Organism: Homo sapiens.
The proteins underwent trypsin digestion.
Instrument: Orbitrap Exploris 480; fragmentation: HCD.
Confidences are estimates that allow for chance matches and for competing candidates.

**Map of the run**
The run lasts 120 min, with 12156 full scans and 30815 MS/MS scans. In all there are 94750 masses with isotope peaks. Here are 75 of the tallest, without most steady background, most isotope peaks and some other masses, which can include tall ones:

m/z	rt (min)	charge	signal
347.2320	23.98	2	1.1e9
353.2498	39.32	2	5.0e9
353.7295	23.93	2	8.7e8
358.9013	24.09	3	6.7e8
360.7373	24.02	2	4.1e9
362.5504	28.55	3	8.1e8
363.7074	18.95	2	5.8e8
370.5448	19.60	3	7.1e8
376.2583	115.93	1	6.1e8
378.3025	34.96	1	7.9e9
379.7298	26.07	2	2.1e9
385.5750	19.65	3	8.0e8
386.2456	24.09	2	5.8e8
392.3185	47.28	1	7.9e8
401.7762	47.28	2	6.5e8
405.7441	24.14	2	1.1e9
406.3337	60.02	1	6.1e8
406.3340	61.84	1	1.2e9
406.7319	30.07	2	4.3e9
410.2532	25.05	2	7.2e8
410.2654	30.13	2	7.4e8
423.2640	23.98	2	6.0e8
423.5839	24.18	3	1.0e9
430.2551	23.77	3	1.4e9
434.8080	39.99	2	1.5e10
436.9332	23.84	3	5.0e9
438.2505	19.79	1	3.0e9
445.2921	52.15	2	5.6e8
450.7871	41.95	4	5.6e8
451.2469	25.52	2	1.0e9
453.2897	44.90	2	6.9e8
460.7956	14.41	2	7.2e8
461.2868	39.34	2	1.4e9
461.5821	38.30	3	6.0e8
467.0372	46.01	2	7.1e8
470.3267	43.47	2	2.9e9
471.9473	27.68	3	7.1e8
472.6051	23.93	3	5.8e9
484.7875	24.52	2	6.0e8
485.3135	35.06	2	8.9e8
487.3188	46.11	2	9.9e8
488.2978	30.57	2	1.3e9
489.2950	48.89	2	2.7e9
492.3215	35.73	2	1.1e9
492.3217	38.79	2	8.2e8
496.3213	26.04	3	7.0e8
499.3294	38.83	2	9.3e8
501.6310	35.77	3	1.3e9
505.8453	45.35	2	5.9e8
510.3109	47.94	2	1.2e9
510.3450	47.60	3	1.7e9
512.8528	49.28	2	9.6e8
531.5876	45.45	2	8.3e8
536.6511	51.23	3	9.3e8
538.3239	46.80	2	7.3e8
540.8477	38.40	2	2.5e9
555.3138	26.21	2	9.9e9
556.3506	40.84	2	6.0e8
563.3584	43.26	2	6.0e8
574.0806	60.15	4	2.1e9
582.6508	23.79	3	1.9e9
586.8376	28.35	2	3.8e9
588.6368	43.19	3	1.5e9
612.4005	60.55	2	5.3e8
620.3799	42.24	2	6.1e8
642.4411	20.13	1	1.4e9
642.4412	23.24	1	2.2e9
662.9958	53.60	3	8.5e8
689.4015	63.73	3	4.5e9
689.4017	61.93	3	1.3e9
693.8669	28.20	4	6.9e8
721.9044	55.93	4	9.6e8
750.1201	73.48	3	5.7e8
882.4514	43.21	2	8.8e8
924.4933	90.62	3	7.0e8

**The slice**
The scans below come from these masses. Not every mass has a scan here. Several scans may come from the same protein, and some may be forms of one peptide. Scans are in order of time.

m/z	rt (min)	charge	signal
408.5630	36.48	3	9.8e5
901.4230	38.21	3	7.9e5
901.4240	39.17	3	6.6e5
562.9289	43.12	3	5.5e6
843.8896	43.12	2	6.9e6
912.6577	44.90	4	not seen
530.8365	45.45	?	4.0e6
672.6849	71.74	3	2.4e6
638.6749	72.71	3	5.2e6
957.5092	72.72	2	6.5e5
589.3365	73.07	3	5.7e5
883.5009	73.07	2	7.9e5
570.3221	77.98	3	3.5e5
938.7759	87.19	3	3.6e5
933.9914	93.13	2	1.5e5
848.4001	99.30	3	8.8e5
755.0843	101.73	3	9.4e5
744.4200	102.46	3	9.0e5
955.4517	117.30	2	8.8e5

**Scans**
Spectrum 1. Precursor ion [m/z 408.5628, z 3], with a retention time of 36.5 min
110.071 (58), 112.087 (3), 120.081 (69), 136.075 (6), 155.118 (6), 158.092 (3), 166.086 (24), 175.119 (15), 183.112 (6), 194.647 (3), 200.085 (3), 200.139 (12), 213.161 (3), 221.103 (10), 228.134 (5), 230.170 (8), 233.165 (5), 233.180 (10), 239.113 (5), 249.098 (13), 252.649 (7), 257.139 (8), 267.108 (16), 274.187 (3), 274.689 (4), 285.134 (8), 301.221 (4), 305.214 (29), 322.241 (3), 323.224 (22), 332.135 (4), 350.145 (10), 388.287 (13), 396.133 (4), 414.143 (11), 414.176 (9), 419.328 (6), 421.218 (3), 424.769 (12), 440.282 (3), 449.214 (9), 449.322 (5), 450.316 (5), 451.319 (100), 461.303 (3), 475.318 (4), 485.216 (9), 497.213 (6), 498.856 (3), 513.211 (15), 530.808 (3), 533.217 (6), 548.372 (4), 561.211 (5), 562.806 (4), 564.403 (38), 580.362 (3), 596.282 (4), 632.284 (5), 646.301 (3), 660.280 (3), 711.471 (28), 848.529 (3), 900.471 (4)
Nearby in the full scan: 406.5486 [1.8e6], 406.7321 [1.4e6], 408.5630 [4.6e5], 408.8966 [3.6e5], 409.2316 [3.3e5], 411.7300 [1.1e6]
Fragment annotation: {"451.319": "y1 +K(tmtpro)", "564.403": "y2 +I", "711.471": "y3 +F", "848.529": "y4 +H", "424.769": "y4 2+", "562.806": "y6 2+ +M(ox)E", "513.211": "b4", "660.280": "b5 +F", "530.808": "y6-CH4SO 2+", "183.112": "b2-CH4SO", "449.214": "b4-CH4SO", "596.282": "b5-CH4SO", "485.216": "a4", "632.284": "a5", "239.113": "internal-EH-CO", "249.098": "internal-EH-H2O", "257.139": "internal-HF-CO", "267.108": "internal-EH", "285.134": "internal-HF", "396.133": "internal-M(ox)EH-H2O", "414.143": "internal-M(ox)EH", "414.176": "internal-EHF", "561.211": "internal-M(ox)EHF", "110.071": "imm(H)", "120.081": "imm(F)", "305.214": "whole tag"}
First choice: VM(ox)EHFIK(tmtpro), near certain

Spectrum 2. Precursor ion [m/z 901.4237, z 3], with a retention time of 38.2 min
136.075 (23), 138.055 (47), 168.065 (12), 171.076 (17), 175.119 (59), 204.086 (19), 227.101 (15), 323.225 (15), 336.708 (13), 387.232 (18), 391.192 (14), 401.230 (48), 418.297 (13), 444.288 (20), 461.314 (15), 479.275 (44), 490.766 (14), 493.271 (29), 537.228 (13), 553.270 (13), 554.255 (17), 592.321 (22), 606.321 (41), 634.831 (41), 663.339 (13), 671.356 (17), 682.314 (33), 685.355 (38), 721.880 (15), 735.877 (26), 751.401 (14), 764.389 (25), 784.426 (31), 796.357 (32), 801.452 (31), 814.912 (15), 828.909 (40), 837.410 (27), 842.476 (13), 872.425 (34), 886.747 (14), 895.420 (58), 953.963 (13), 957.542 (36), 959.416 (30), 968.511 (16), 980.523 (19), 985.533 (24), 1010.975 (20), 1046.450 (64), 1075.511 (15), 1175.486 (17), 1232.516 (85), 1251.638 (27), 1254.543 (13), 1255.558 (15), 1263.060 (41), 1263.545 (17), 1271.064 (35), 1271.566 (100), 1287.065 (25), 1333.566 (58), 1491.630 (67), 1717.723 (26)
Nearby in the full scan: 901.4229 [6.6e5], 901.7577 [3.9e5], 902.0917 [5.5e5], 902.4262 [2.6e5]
Fragment annotation: {"175.119": "y1 +R", "391.192": "y3 +SQ(deam)", "554.255": "y4 +Y", "682.314": "y5 +Q", "796.357": "y6 +N", "959.416": "y7 +Y", "1046.450": "y8 +S", "1175.486": "y9 +Q(deam)", "1232.516": "y10 +G", "1333.566": "y11 +T", "1491.630": "y13 +GT", "1717.723": "y15 +PE", "461.314": "b1 +(tmtpro)-R", "336.708": "b4 2+ +PGG", "801.452": "b5 +E", "401.230": "b5 2+", "985.533": "b7 +PS", "493.271": "b7 2+", "606.321": "b9 2+ +PE", "634.831": "b10 2+ +G", "685.355": "b11 2+ +T", "735.877": "b12 2+ +T", "764.389": "b13 2+ +G", "828.909": "b14 2+ +Q(deam)", "872.425": "b15 2+ +S", "953.963": "b16 2+ +Y", "1010.975": "b17 2+ +N", "537.228": "y4-NH3", "784.426": "b5-NH3", "968.511": "b7-NH3", "1255.558": "b21-H2O 2+", "957.542": "a7", "895.420": "parent-H2O 3+", "227.101": "internal-EP", "136.075": "imm(Y)"}
First choice: (tmtpro)-RPGGEPSPEGTTGQ(deam)SYNQYSQ(deam)R, very likely

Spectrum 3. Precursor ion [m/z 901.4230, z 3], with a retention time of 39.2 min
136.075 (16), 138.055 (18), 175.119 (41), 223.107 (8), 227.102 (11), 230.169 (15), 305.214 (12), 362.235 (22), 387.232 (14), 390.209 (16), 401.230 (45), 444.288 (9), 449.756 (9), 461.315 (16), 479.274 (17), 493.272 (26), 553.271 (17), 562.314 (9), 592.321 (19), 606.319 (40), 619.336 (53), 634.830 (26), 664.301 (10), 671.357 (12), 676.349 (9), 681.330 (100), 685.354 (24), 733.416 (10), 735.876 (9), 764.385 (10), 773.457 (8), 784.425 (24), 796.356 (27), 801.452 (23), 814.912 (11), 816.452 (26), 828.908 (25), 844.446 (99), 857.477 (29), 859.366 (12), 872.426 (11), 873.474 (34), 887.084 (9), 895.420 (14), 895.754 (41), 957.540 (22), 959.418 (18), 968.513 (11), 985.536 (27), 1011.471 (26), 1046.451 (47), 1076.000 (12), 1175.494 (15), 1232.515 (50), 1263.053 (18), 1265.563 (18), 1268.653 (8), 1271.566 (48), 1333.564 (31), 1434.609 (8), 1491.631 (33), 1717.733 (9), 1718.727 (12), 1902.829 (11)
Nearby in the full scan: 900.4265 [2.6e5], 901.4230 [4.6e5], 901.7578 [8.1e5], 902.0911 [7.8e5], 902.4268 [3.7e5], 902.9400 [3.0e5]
Same precursor as scan 2. A modification may sit on another residue here, which would move the fragments between the two sites. Recurring here: that scan's y6, y7, y8, y9, y10, y11, y13 and y15.
Fragment annotation: {"175.119": "y1 +R", "390.209": "y3 +SQ", "553.271": "y4 +Y", "681.330": "y5 +Q", "796.356": "y6 +N(deam)", "959.418": "y7 +Y", "1046.451": "y8 +S", "1175.494": "y9 +Q(deam)", "1232.515": "y10 +G", "1333.564": "y11 +T", "1434.609": "y12 +T", "1491.631": "y13 +G", "1717.733": "y15 +PE", "859.366": "y15 2+", "461.315": "b1 +(tmtpro)-R", "801.452": "b5", "401.230": "b5 2+", "449.756": "b6 2+ +P", "985.536": "b7 +S", "493.272": "b7 2+", "606.319": "b9 2+ +PE", "1268.653": "b10 +G", "634.830": "b10 2+", "685.354": "b11 2+ +T", "735.876": "b12 2+ +T", "764.385": "b13 2+ +G", "828.908": "b14 2+ +Q(deam)", "872.426": "b15 2+ +S", "1011.471": "b17 2+ +YN(deam)", "664.301": "y5-NH3", "784.425": "b5-NH3", "968.513": "b7-NH3", "676.349": "b11-H2O 2+", "773.457": "a5", "957.540": "a7", "895.420": "parent-H2O 3+", "895.754": "parent-NH3 3+", "227.102": "internal-EP", "136.075": "imm(Y)", "305.214": "whole tag", "1718.727": "y15 isotope"}
First choice: (tmtpro)-RPGGEPSPEGTTGQ(deam)SYN(deam)QYSQR, near certain

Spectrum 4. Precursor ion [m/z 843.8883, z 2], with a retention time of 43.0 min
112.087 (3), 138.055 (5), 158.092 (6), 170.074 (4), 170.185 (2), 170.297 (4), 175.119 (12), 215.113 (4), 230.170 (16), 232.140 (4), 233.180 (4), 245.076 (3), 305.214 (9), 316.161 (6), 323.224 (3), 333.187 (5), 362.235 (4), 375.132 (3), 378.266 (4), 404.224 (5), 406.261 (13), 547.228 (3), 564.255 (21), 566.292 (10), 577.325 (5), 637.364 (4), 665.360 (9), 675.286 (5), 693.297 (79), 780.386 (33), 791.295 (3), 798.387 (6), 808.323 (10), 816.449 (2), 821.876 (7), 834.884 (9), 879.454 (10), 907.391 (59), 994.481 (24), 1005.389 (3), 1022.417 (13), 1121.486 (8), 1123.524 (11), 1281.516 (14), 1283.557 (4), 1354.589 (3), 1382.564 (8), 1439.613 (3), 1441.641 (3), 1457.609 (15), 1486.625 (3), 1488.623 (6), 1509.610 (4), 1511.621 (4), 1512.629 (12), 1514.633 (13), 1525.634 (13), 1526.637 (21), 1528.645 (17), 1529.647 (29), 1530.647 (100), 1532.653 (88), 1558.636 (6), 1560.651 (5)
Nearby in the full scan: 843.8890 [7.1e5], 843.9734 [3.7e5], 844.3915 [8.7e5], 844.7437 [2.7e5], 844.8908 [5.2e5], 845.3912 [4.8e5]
Fragment annotation: {"175.119": "y1 +R", "232.140": "y2 +G", "333.187": "y3 +T", "404.224": "y4 +A", "564.255": "y5 +C(cam)", "693.297": "y6 +E", "808.323": "y7 +D", "907.391": "y8 +V", "1022.417": "y9 +D", "1121.486": "y10 +V", "1281.516": "y11 +C(cam)", "406.261": "b1 +(tmtpro)-T", "566.292": "b2 +C(cam)", "665.360": "b3 +V", "780.386": "b4 +D", "879.454": "b5 +V", "994.481": "b6 +D", "1123.524": "b7 +E", "1283.557": "b8 +C(cam)", "1354.589": "b9 +A", "158.092": "y1-NH3", "215.113": "y2-NH3", "316.161": "y3-NH3", "547.228": "y5-NH3", "675.286": "y6-H2O", "791.295": "y7-NH3", "1005.389": "y9-NH3", "378.266": "a1", "637.364": "a3", "834.884": "parent-H2O 2+", "245.076": "internal-DE", "375.132": "internal-C(cam)VD", "112.087": "imm(R-NH3)", "305.214": "whole tag"}
First choice: (tmtpro)-TC(cam)VDVDEC(cam)ATGR, near certain

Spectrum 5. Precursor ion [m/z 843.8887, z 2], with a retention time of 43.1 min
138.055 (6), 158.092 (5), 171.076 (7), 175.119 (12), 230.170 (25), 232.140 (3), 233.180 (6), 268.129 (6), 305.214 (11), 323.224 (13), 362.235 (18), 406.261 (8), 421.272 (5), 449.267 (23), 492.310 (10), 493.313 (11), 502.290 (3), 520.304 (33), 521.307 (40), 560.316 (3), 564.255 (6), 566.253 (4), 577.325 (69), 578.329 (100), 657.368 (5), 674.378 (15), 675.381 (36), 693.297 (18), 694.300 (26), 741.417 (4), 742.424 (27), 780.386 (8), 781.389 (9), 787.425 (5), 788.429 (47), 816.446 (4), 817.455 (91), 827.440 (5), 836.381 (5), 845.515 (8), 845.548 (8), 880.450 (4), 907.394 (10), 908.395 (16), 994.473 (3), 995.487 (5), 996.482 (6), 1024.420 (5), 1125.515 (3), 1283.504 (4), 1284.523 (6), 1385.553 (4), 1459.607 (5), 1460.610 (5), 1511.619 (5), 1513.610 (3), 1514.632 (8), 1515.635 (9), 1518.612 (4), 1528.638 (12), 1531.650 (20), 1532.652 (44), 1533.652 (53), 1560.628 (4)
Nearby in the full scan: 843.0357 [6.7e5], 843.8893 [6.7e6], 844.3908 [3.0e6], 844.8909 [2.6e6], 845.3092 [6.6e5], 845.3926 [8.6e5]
The same precursor as scan 4 and at about the same time. Shared peaks include scan 4's b1, b4, b6, y1, y2, y5, y6 and y8.
Fragment annotation: {"175.119": "y1 +R", "232.140": "y2 +G", "564.255": "y5 +C(cam)AT", "693.297": "y6 +E", "907.394": "y8 +VD", "406.261": "b1 +(tmtpro)-T", "780.386": "b4 +C(cam)VD", "994.473": "b6 +VD", "158.092": "y1-NH3", "305.214": "whole tag"}
First choice: (tmtpro)-TC(cam)VDVDEC(cam)ATGR, very likely

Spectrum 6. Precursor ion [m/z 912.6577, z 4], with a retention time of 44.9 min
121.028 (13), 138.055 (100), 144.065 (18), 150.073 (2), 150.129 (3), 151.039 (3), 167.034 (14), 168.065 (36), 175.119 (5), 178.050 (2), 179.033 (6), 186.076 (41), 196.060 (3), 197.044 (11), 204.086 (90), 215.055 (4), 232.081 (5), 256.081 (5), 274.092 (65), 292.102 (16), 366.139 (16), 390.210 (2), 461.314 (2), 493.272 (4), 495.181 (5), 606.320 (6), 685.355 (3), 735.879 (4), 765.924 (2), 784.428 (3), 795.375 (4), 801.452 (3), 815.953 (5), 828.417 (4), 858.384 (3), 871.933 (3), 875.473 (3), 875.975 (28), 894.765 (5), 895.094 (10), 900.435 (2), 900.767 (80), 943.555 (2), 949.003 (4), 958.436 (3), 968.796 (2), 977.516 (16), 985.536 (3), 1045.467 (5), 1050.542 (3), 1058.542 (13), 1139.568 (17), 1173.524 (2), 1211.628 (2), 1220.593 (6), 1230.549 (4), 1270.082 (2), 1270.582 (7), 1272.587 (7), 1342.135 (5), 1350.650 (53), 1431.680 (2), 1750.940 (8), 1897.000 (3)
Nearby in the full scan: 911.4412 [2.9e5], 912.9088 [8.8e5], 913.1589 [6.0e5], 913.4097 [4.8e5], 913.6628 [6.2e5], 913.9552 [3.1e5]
Fragment annotation: {"175.119": "y1 +R", "390.210": "y3 +SQ", "795.375": "y6 +NQY", "958.436": "y7 +Y", "1045.467": "y8 +S", "1173.524": "y9 +Q", "1230.549": "y10 +G", "858.384": "y15 2+", "461.314": "b1 +(tmtpro)-R", "801.452": "b5", "985.536": "b7 +PS", "493.272": "b7 2+", "1211.628": "b9 +PE", "606.320": "b9 2+", "685.355": "b11 2+ +GT", "735.879": "b12 2+ +T", "828.417": "b14 2+ +GQ", "871.933": "b15 2+ +S", "784.428": "b5-NH3", "138.055": "ox HexNAc fragment", "144.065": "ox HexNAc fragment", "168.065": "ox HexNAc-2H2O", "186.076": "ox HexNAc-H2O", "204.086": "ox HexNAc", "274.092": "ox NeuAc-H2O", "292.102": "ox NeuAc", "366.139": "ox HexHexNAc", "900.767": "Y0 3+", "1350.650": "Y0 2+"}
First choice: (tmtpro)-RPGGEPSPEGTTGQSYNQYSQR and O-linked sugar of composition HexNAc1Hex1NeuAc2 (+947.323 Da), position not fixed by the fragments, very likely

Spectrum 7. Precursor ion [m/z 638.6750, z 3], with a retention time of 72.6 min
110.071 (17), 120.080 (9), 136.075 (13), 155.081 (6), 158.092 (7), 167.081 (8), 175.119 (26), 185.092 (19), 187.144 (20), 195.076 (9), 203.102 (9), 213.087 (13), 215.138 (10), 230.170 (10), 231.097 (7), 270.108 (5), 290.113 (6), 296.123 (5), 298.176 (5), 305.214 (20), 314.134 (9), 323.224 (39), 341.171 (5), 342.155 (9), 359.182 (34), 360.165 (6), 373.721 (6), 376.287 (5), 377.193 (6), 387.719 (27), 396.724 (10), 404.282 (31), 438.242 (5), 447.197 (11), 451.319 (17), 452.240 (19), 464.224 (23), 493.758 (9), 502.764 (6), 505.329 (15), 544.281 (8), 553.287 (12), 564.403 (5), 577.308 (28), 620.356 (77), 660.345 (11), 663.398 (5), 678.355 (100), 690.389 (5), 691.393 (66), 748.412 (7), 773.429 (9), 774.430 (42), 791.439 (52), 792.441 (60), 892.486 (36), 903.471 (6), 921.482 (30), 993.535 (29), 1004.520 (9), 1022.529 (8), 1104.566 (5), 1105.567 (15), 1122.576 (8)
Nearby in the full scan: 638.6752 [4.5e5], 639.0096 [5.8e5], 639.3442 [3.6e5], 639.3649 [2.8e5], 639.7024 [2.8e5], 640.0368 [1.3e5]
Fragment annotation: {"175.119": "y1 +R", "377.193": "y2 +W(ox)", "464.224": "y3 +S", "577.308": "y4 +I", "678.355": "y5 +T", "791.439": "y6 +I", "892.486": "y7 +T", "993.535": "y8 +T", "1122.576": "y9 +E", "404.282": "b1 +(tmtpro)-V", "505.329": "b2 +T", "620.356": "b3 +D", "691.393": "b4 +A", "792.441": "b5 +T", "921.482": "b6 +E", "1022.529": "b7 +T", "158.092": "y1-NH3", "359.182": "y2-H2O", "360.165": "y2-NH3", "447.197": "y3-NH3", "660.345": "y5-H2O", "773.429": "y6-H2O", "1104.566": "y9-H2O", "774.430": "b5-H2O", "903.471": "b6-H2O", "1004.520": "b7-H2O", "1105.567": "b8-H2O", "376.287": "a1", "663.398": "a4", "185.092": "internal-TT-H2O", "187.144": "internal-TI-CO", "203.102": "internal-TT", "213.087": "internal-TE-H2O", "215.138": "internal-TI", "231.097": "internal-TE", "290.113": "internal-SW(ox)", "305.214": "whole tag"}
First choice: (tmtpro)-VTDATETTITISW(ox)R, very likely

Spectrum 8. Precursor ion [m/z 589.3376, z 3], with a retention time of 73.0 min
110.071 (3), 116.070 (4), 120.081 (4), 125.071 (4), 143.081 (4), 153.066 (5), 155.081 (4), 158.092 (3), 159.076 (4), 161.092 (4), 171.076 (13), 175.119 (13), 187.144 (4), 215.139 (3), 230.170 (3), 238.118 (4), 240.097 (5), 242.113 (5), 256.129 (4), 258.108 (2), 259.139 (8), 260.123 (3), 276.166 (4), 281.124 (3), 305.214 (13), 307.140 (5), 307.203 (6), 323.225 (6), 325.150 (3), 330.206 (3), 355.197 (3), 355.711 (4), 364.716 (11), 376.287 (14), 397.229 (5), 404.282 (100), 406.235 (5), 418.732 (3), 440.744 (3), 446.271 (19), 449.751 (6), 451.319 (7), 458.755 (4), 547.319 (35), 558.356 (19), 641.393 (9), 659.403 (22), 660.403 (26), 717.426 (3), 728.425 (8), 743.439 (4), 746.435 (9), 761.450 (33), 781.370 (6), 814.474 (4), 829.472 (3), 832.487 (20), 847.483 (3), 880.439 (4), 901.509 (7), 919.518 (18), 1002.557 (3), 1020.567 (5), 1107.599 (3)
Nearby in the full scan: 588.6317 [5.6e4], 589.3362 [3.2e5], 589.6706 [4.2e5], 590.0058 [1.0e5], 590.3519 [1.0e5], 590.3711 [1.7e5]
Fragment annotation: {"175.119": "y1 +R", "276.166": "y2 +T", "446.271": "y4 +GL", "547.319": "y5 +T", "660.403": "y6 +L", "761.450": "y7 +T", "832.487": "y8 +A", "919.518": "y9 +S", "1020.567": "y10 +T", "1107.599": "y11 +S", "404.282": "b1 +(tmtpro)-V", "558.356": "b3 +PG", "659.403": "b4 +T", "746.435": "b5 +S", "847.483": "b6 +T", "158.092": "y1-NH3", "259.139": "y2-NH3", "743.439": "y7-H2O", "814.474": "y8-H2O", "901.509": "y9-H2O", "1002.557": "y10-H2O", "641.393": "b4-H2O", "728.425": "b5-H2O", "829.472": "b6-H2O", "376.287": "a1", "155.081": "internal-PG", "159.076": "internal-GT", "187.144": "internal-TL-CO", "215.139": "internal-TL", "238.118": "internal-PGT-H2O", "242.113": "internal-TSA-H2O", "256.129": "internal-PGT", "260.123": "internal-TSA", "305.214": "whole tag"}
First choice: (tmtpro)-VPGTSTSATLTGLTR, near certain

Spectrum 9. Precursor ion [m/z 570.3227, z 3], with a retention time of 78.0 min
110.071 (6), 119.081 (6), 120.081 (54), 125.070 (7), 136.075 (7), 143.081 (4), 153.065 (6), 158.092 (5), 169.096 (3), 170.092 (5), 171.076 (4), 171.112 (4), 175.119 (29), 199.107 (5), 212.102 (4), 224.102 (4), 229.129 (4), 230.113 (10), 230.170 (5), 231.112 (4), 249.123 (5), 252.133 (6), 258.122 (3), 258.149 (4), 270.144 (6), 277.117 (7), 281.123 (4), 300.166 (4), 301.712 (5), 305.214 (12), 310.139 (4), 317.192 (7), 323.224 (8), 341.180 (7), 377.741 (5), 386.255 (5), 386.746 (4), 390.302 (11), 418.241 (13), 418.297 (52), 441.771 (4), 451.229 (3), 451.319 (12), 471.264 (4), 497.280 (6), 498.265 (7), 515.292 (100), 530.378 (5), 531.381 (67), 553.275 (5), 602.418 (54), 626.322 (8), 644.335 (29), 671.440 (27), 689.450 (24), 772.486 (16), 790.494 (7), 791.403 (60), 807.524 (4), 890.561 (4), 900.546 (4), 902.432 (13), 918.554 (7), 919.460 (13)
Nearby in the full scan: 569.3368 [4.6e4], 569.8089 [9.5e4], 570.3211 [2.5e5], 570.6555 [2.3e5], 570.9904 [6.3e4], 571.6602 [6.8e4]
Fragment annotation: {"175.119": "y1 +R", "317.192": "y3 +AA", "418.241": "y4 +T", "515.292": "y5 +P", "258.149": "y5 2+", "644.335": "y6 +E", "791.403": "y7 +F", "919.460": "y8 +Q", "418.297": "b1 +(tmtpro)-I", "531.381": "b2 +L", "602.418": "b3 +A", "689.450": "b4 +S", "790.494": "b5 +T", "918.554": "b6 +Q", "158.092": "y1-NH3", "229.129": "y2-NH3", "300.166": "y3-NH3", "497.280": "y5-H2O", "498.265": "y5-NH3", "626.322": "y6-H2O", "902.432": "y8-NH3", "451.229": "y8-H2O 2+", "671.440": "b4-H2O", "772.486": "b5-H2O", "900.546": "b6-H2O", "390.302": "a1", "890.561": "a6", "143.081": "internal-AA", "171.112": "internal-PT-CO", "199.107": "internal-PT", "212.102": "internal-TQ-H2O", "230.113": "internal-TQ", "249.123": "internal-FE-CO", "252.133": "internal-PTA-H2O", "270.144": "internal-PTA", "277.117": "internal-FE", "341.180": "internal-PTAA", "120.081": "imm(F)", "305.214": "whole tag"}
First choice: (tmtpro)-ILASTQFEPTAAR, near certain

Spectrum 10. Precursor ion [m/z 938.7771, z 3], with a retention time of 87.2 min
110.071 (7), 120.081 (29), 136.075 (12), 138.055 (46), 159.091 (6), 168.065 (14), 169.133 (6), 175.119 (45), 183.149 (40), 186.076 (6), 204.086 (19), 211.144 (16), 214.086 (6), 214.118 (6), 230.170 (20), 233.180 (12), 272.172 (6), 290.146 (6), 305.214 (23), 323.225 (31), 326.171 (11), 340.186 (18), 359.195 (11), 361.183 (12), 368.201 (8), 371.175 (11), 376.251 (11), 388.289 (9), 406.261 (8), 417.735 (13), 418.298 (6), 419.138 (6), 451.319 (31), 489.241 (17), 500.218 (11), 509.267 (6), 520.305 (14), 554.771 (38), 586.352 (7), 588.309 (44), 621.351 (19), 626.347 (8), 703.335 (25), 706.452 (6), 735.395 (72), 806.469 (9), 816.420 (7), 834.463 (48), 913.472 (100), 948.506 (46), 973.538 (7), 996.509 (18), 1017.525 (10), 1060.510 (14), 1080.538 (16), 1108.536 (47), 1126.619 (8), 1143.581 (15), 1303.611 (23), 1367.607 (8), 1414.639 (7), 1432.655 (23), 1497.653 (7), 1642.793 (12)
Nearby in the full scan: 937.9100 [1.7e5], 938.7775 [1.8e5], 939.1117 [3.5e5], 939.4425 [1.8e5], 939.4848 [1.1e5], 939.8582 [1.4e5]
Fragment annotation: {"175.119": "y1 +R", "290.146": "y2 +D", "361.183": "y3 +A", "489.241": "y4 +Q", "588.309": "y5 +V", "703.335": "y6 +D", "816.420": "y7 +L", "913.472": "y8 +P", "1060.510": "y9 +M(ox)", "1367.607": "y11 +C(cam)F", "406.261": "b1 +(tmtpro)-T", "520.305": "b2 +N", "621.351": "b3 +T", "735.395": "b4 +N", "834.463": "b5 +V", "948.506": "b6 +N", "1108.536": "b7 +C(cam)", "996.509": "y9-CH4SO", "1143.581": "y10-CH4SO", "1303.611": "y11-CH4SO", "1432.655": "y12-CH4SO", "1642.793": "y14-CH4SO", "806.469": "a5", "1080.538": "a7", "183.149": "internal-PI-CO", "211.144": "internal-PI", "214.118": "internal-NV", "326.171": "internal-PLD", "340.186": "internal-PIE", "371.175": "internal-C(cam)PI", "500.218": "internal-C(cam)PIE", "120.081": "imm(F)", "305.214": "whole tag"}
First choice: (tmtpro)-TNTNVNC(cam)PIEC(cam)FM(ox)PLDVQADR, near certain

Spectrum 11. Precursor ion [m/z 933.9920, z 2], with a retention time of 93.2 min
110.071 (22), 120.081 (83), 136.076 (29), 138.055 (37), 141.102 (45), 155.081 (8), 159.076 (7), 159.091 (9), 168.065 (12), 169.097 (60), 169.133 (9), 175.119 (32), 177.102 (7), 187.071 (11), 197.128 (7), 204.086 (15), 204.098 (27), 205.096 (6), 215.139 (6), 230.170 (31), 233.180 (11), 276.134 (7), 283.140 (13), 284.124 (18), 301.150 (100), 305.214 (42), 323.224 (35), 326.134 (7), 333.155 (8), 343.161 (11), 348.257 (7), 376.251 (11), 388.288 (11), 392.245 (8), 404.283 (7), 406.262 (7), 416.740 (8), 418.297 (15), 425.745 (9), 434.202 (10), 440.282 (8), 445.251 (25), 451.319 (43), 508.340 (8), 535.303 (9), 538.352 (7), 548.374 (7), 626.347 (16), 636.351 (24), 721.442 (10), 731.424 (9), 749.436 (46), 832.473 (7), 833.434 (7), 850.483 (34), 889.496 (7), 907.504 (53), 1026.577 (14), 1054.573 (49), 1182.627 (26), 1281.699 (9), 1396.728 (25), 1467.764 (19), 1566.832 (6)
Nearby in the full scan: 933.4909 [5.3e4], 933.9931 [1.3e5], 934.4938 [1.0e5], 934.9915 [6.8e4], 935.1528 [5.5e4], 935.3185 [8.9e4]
Fragment annotation: {"204.098": "y2 +AN", "301.150": "y3 +P", "406.262": "b1 +(tmtpro)-T", "535.303": "b2 +E", "636.351": "b3 +T", "749.436": "b4 +I", "850.483": "b5 +T", "907.504": "b6 +G", "1054.573": "b7 +F", "1182.627": "b8 +Q", "1281.699": "b9 +V", "1396.728": "b10 +D", "1467.764": "b11 +A", "1566.832": "b12 +V", "187.071": "y2-NH3", "283.140": "y3-H2O", "284.124": "y3-NH3", "731.424": "b4-H2O", "832.473": "b5-H2O", "889.496": "b6-H2O", "721.442": "a4", "1026.577": "a7", "141.102": "internal-PA-CO", "159.076": "internal-TG", "169.097": "internal-PA", "169.133": "internal-VP-CO", "177.102": "internal-GF-CO", "197.128": "internal-VP", "205.096": "internal-GF", "215.139": "internal-TI", "276.134": "internal-FQ", "333.155": "internal-GFQ", "343.161": "internal-QVD", "434.202": "internal-TGFQ", "120.081": "imm(F)", "305.214": "whole tag"}
First choice: (tmtpro)-TETITGFQVDAVPAN, near certain

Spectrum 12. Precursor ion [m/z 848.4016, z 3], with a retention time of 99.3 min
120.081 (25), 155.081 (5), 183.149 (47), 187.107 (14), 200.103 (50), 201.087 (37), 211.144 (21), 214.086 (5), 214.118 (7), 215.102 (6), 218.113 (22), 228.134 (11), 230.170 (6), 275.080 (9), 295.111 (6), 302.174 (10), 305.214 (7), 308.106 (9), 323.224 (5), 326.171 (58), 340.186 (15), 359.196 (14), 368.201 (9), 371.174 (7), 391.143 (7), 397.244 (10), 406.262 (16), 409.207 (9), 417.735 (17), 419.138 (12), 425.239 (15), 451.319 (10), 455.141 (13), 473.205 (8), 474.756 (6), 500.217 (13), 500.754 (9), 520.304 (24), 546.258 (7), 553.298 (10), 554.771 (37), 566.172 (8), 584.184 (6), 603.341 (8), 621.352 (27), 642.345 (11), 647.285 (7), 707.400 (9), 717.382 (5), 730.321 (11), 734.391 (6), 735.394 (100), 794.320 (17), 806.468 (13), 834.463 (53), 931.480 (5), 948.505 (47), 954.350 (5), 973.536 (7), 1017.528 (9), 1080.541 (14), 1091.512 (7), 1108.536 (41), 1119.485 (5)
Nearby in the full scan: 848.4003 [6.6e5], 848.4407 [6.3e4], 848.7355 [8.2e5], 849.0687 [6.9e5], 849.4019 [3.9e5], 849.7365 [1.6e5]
Relative to scan 10, this peptide measures about 271.13 Da lighter. Recurring here: that scan's b1, b2, b3, b4, b5, b6 and b7. Moved by the same mass: that scan's y4 to 218.113 (y2 here), y8 to 642.345 (y6 here).
Fragment annotation: {"218.113": "y2 +QA", "642.345": "y6", "406.262": "b1 +(tmtpro)-T", "520.304": "b2 +N", "621.352": "b3 +T", "735.394": "b4 +N", "834.463": "b5 +V", "948.505": "b6 +N", "1108.536": "b7 +C(cam)", "200.103": "y2-H2O", "201.087": "y2-NH3", "603.341": "b3-H2O", "717.382": "b4-H2O", "931.480": "b6-NH3", "1091.512": "b7-NH3", "707.400": "a4", "806.468": "a5", "1080.541": "a7", "183.149": "internal-PI-CO", "187.107": "internal-DV-CO", "211.144": "internal-PI", "214.118": "internal-NV", "215.102": "internal-DV", "228.134": "internal-VQ", "275.080": "internal-NC(cam)", "295.111": "internal-FM(ox)", "308.106": "internal-C(cam)F", "326.171": "internal-PLD", "340.186": "internal-PIE", "371.174": "internal-C(cam)PI", "425.239": "internal-PLDV", "455.141": "internal-C(cam)FM(ox)", "473.205": "internal-M(ox)PLD", "500.217": "internal-C(cam)PIE", "553.298": "internal-PLDVQ", "584.184": "internal-EC(cam)FM(ox)", "647.285": "internal-PIEC(cam)F", "794.320": "internal-PIEC(cam)FM(ox)", "120.081": "imm(F)", "305.214": "whole tag"}
First choice: (tmtpro)-TNTNVNC(cam)PIEC(cam)FM(ox)PLDVQA, likely / (tmtpro)-TNTNVNC(cam)P(ox)IEC(cam)FMPLDVQA, long shot
These differ only in where the modification sits.

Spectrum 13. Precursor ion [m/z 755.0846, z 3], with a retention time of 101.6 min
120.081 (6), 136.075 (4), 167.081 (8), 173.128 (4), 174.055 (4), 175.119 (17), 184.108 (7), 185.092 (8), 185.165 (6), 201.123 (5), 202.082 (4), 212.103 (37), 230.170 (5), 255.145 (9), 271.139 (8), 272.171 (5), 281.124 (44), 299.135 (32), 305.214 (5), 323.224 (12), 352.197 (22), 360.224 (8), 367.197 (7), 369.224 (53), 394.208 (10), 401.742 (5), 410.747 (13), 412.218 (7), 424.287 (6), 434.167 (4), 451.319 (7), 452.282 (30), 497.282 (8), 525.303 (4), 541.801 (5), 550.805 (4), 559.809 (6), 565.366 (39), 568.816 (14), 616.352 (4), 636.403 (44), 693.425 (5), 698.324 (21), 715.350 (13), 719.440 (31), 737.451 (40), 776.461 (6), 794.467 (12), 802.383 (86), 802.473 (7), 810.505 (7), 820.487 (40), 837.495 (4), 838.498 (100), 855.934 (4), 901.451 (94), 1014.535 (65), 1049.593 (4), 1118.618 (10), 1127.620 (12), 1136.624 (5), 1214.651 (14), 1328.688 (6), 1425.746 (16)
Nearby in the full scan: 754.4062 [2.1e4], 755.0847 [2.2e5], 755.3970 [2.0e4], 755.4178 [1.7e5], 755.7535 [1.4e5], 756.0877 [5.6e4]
Fragment annotation: {"175.119": "y1 +R", "272.171": "y2 +P", "369.224": "y3 +P", "497.282": "y4 +Q", "715.350": "y5 +W(diox)", "802.383": "y6 +S", "901.451": "y7 +V", "1014.535": "y8 +L", "1127.620": "y9 +L", "1214.651": "y10 +S", "1328.688": "y11 +N", "1425.746": "y12 +P", "452.282": "b1 +(tmtpro)-F", "565.366": "b2 +L", "636.403": "b3 +A", "737.451": "b4 +T", "838.498": "b5 +T", "1049.593": "b7 +PN", "1136.624": "b8 +S", "255.145": "y2-NH3", "352.197": "y3-NH3", "698.324": "y5-NH3", "719.440": "b4-H2O", "820.487": "b5-H2O", "1118.618": "b8-H2O", "424.287": "a1", "810.505": "a5", "173.128": "internal-SL-CO", "184.108": "internal-PN-CO", "201.123": "internal-SL", "202.082": "internal-NS", "212.103": "internal-PN", "281.124": "internal-PNS-H2O", "299.135": "internal-PNS", "412.218": "internal-PNSL", "434.167": "internal-SW(diox)Q", "525.303": "internal-PNSLL", "120.081": "imm(F)", "305.214": "whole tag"}
First choice: (tmtpro)-FLATTPNSLLVSW(diox)QPPR, very likely

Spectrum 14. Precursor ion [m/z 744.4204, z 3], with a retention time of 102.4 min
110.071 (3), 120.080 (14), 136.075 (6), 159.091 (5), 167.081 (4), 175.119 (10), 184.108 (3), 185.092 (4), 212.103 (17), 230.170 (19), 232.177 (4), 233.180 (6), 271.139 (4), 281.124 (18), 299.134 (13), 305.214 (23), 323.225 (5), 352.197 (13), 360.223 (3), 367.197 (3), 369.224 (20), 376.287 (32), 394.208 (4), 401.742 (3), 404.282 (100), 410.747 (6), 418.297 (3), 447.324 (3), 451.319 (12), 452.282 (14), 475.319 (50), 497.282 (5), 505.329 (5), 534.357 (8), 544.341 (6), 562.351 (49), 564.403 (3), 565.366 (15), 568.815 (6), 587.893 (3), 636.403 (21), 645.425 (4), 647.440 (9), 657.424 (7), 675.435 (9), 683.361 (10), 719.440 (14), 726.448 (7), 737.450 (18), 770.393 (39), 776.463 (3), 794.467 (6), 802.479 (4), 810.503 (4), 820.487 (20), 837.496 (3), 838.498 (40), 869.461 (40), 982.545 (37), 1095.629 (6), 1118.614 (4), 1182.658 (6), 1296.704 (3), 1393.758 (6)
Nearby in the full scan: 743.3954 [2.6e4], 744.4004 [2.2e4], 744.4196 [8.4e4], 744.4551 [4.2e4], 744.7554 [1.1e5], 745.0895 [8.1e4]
Against scan 13, this peptide measures about 31.99 Da lighter. Shared peaks include that scan's b1, b2, b3, b4, b5, y1, y3 and y4. Moved by the same mass: scan 13's y5 to 683.361, y6 to 770.393, y7 to 869.461, y8 to 982.545, y9 to 1095.629.
Fragment annotation: {"175.119": "y1 +R", "369.224": "y3 +PP", "497.282": "y4 +Q", "683.361": "y5 +W", "770.393": "y6 +S", "869.461": "y7 +V", "982.545": "y8 +L", "1095.629": "y9 +L", "1182.658": "y10 +S", "1296.704": "y11 +N", "1393.758": "y12 +P", "452.282": "b1 +(tmtpro)-F", "565.366": "b2 +L", "636.403": "b3 +A", "737.450": "b4 +T", "838.498": "b5 +T", "352.197": "y3-NH3", "719.440": "b4-H2O", "820.487": "b5-H2O", "1118.614": "b8-H2O", "810.503": "a5", "184.108": "internal-PN-CO", "212.103": "internal-PN", "281.124": "internal-PNS-H2O", "299.134": "internal-PNS", "120.080": "imm(F)", "159.091": "imm(W)", "305.214": "whole tag"}
First choice: (tmtpro)-FLATTPNSLLVSWQPPR, near certain

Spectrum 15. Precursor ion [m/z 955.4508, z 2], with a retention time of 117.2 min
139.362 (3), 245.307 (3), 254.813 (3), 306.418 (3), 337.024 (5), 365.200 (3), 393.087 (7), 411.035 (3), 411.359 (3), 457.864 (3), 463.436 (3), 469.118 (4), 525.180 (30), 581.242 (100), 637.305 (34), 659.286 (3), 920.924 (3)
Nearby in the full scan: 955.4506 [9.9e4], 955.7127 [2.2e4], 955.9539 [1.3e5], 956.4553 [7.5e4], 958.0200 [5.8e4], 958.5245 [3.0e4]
Fragment annotation: nothing assigned
First choice: unassigned

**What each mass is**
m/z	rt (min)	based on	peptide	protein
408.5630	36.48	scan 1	VM(ox)EHFIK(tmtpro)	HSPA5
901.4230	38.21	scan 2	(tmtpro)-RPGGEPSPEGTTGQ(deam)SYNQYSQ(deam)R	FN1
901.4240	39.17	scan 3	(tmtpro)-RPGGEPSPEGTTGQ(deam)SYN(deam)QYSQR	FN1
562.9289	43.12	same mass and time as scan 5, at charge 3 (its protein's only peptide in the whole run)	(tmtpro)-TC(cam)VDVDEC(cam)ATGR	NPNT (rests on one peptide)
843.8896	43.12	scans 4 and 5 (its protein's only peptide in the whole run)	(tmtpro)-TC(cam)VDVDEC(cam)ATGR	NPNT (rests on one peptide)
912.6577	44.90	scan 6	(tmtpro)-RPGGEPSPEGTTGQSYNQYSQR, carrying O-linked sugar of composition HexNAc1Hex1NeuAc2 (+947.323 Da) at an undetermined site	FN1
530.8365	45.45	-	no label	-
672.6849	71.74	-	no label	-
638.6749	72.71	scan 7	(tmtpro)-VTDATETTITISW(ox)R	FN1
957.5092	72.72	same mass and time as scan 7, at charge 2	(tmtpro)-VTDATETTITISW(ox)R	FN1
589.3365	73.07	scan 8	(tmtpro)-VPGTSTSATLTGLTR	FN1
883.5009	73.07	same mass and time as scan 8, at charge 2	(tmtpro)-VPGTSTSATLTGLTR	FN1
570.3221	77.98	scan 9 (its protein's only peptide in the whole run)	(tmtpro)-ILASTQFEPTAAR	ERAP1 (rests on one peptide)
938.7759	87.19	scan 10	(tmtpro)-TNTNVNC(cam)PIEC(cam)FM(ox)PLDVQADR	FN1
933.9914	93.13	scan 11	(tmtpro)-TETITGFQVDAVPAN	FN1
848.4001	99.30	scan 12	(tmtpro)-TNTNVNC(cam)PIEC(cam)FM(ox)PLDVQA (site uncertain)	FN1
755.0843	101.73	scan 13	(tmtpro)-FLATTPNSLLVSW(diox)QPPR	FN1
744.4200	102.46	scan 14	(tmtpro)-FLATTPNSLLVSWQPPR	FN1
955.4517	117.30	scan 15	no label	-

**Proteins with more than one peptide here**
- Scans 2, 3, 6, 7, 8, 10, 11, 12, 13 and 14: 7 peptides of Fibronectin (FN1, P02751). These scans cover residues 1913-1926, 1929-1943, 2002-2018, 2241-2255, 2426-2447 and 2452-2472 of its 2477 residues.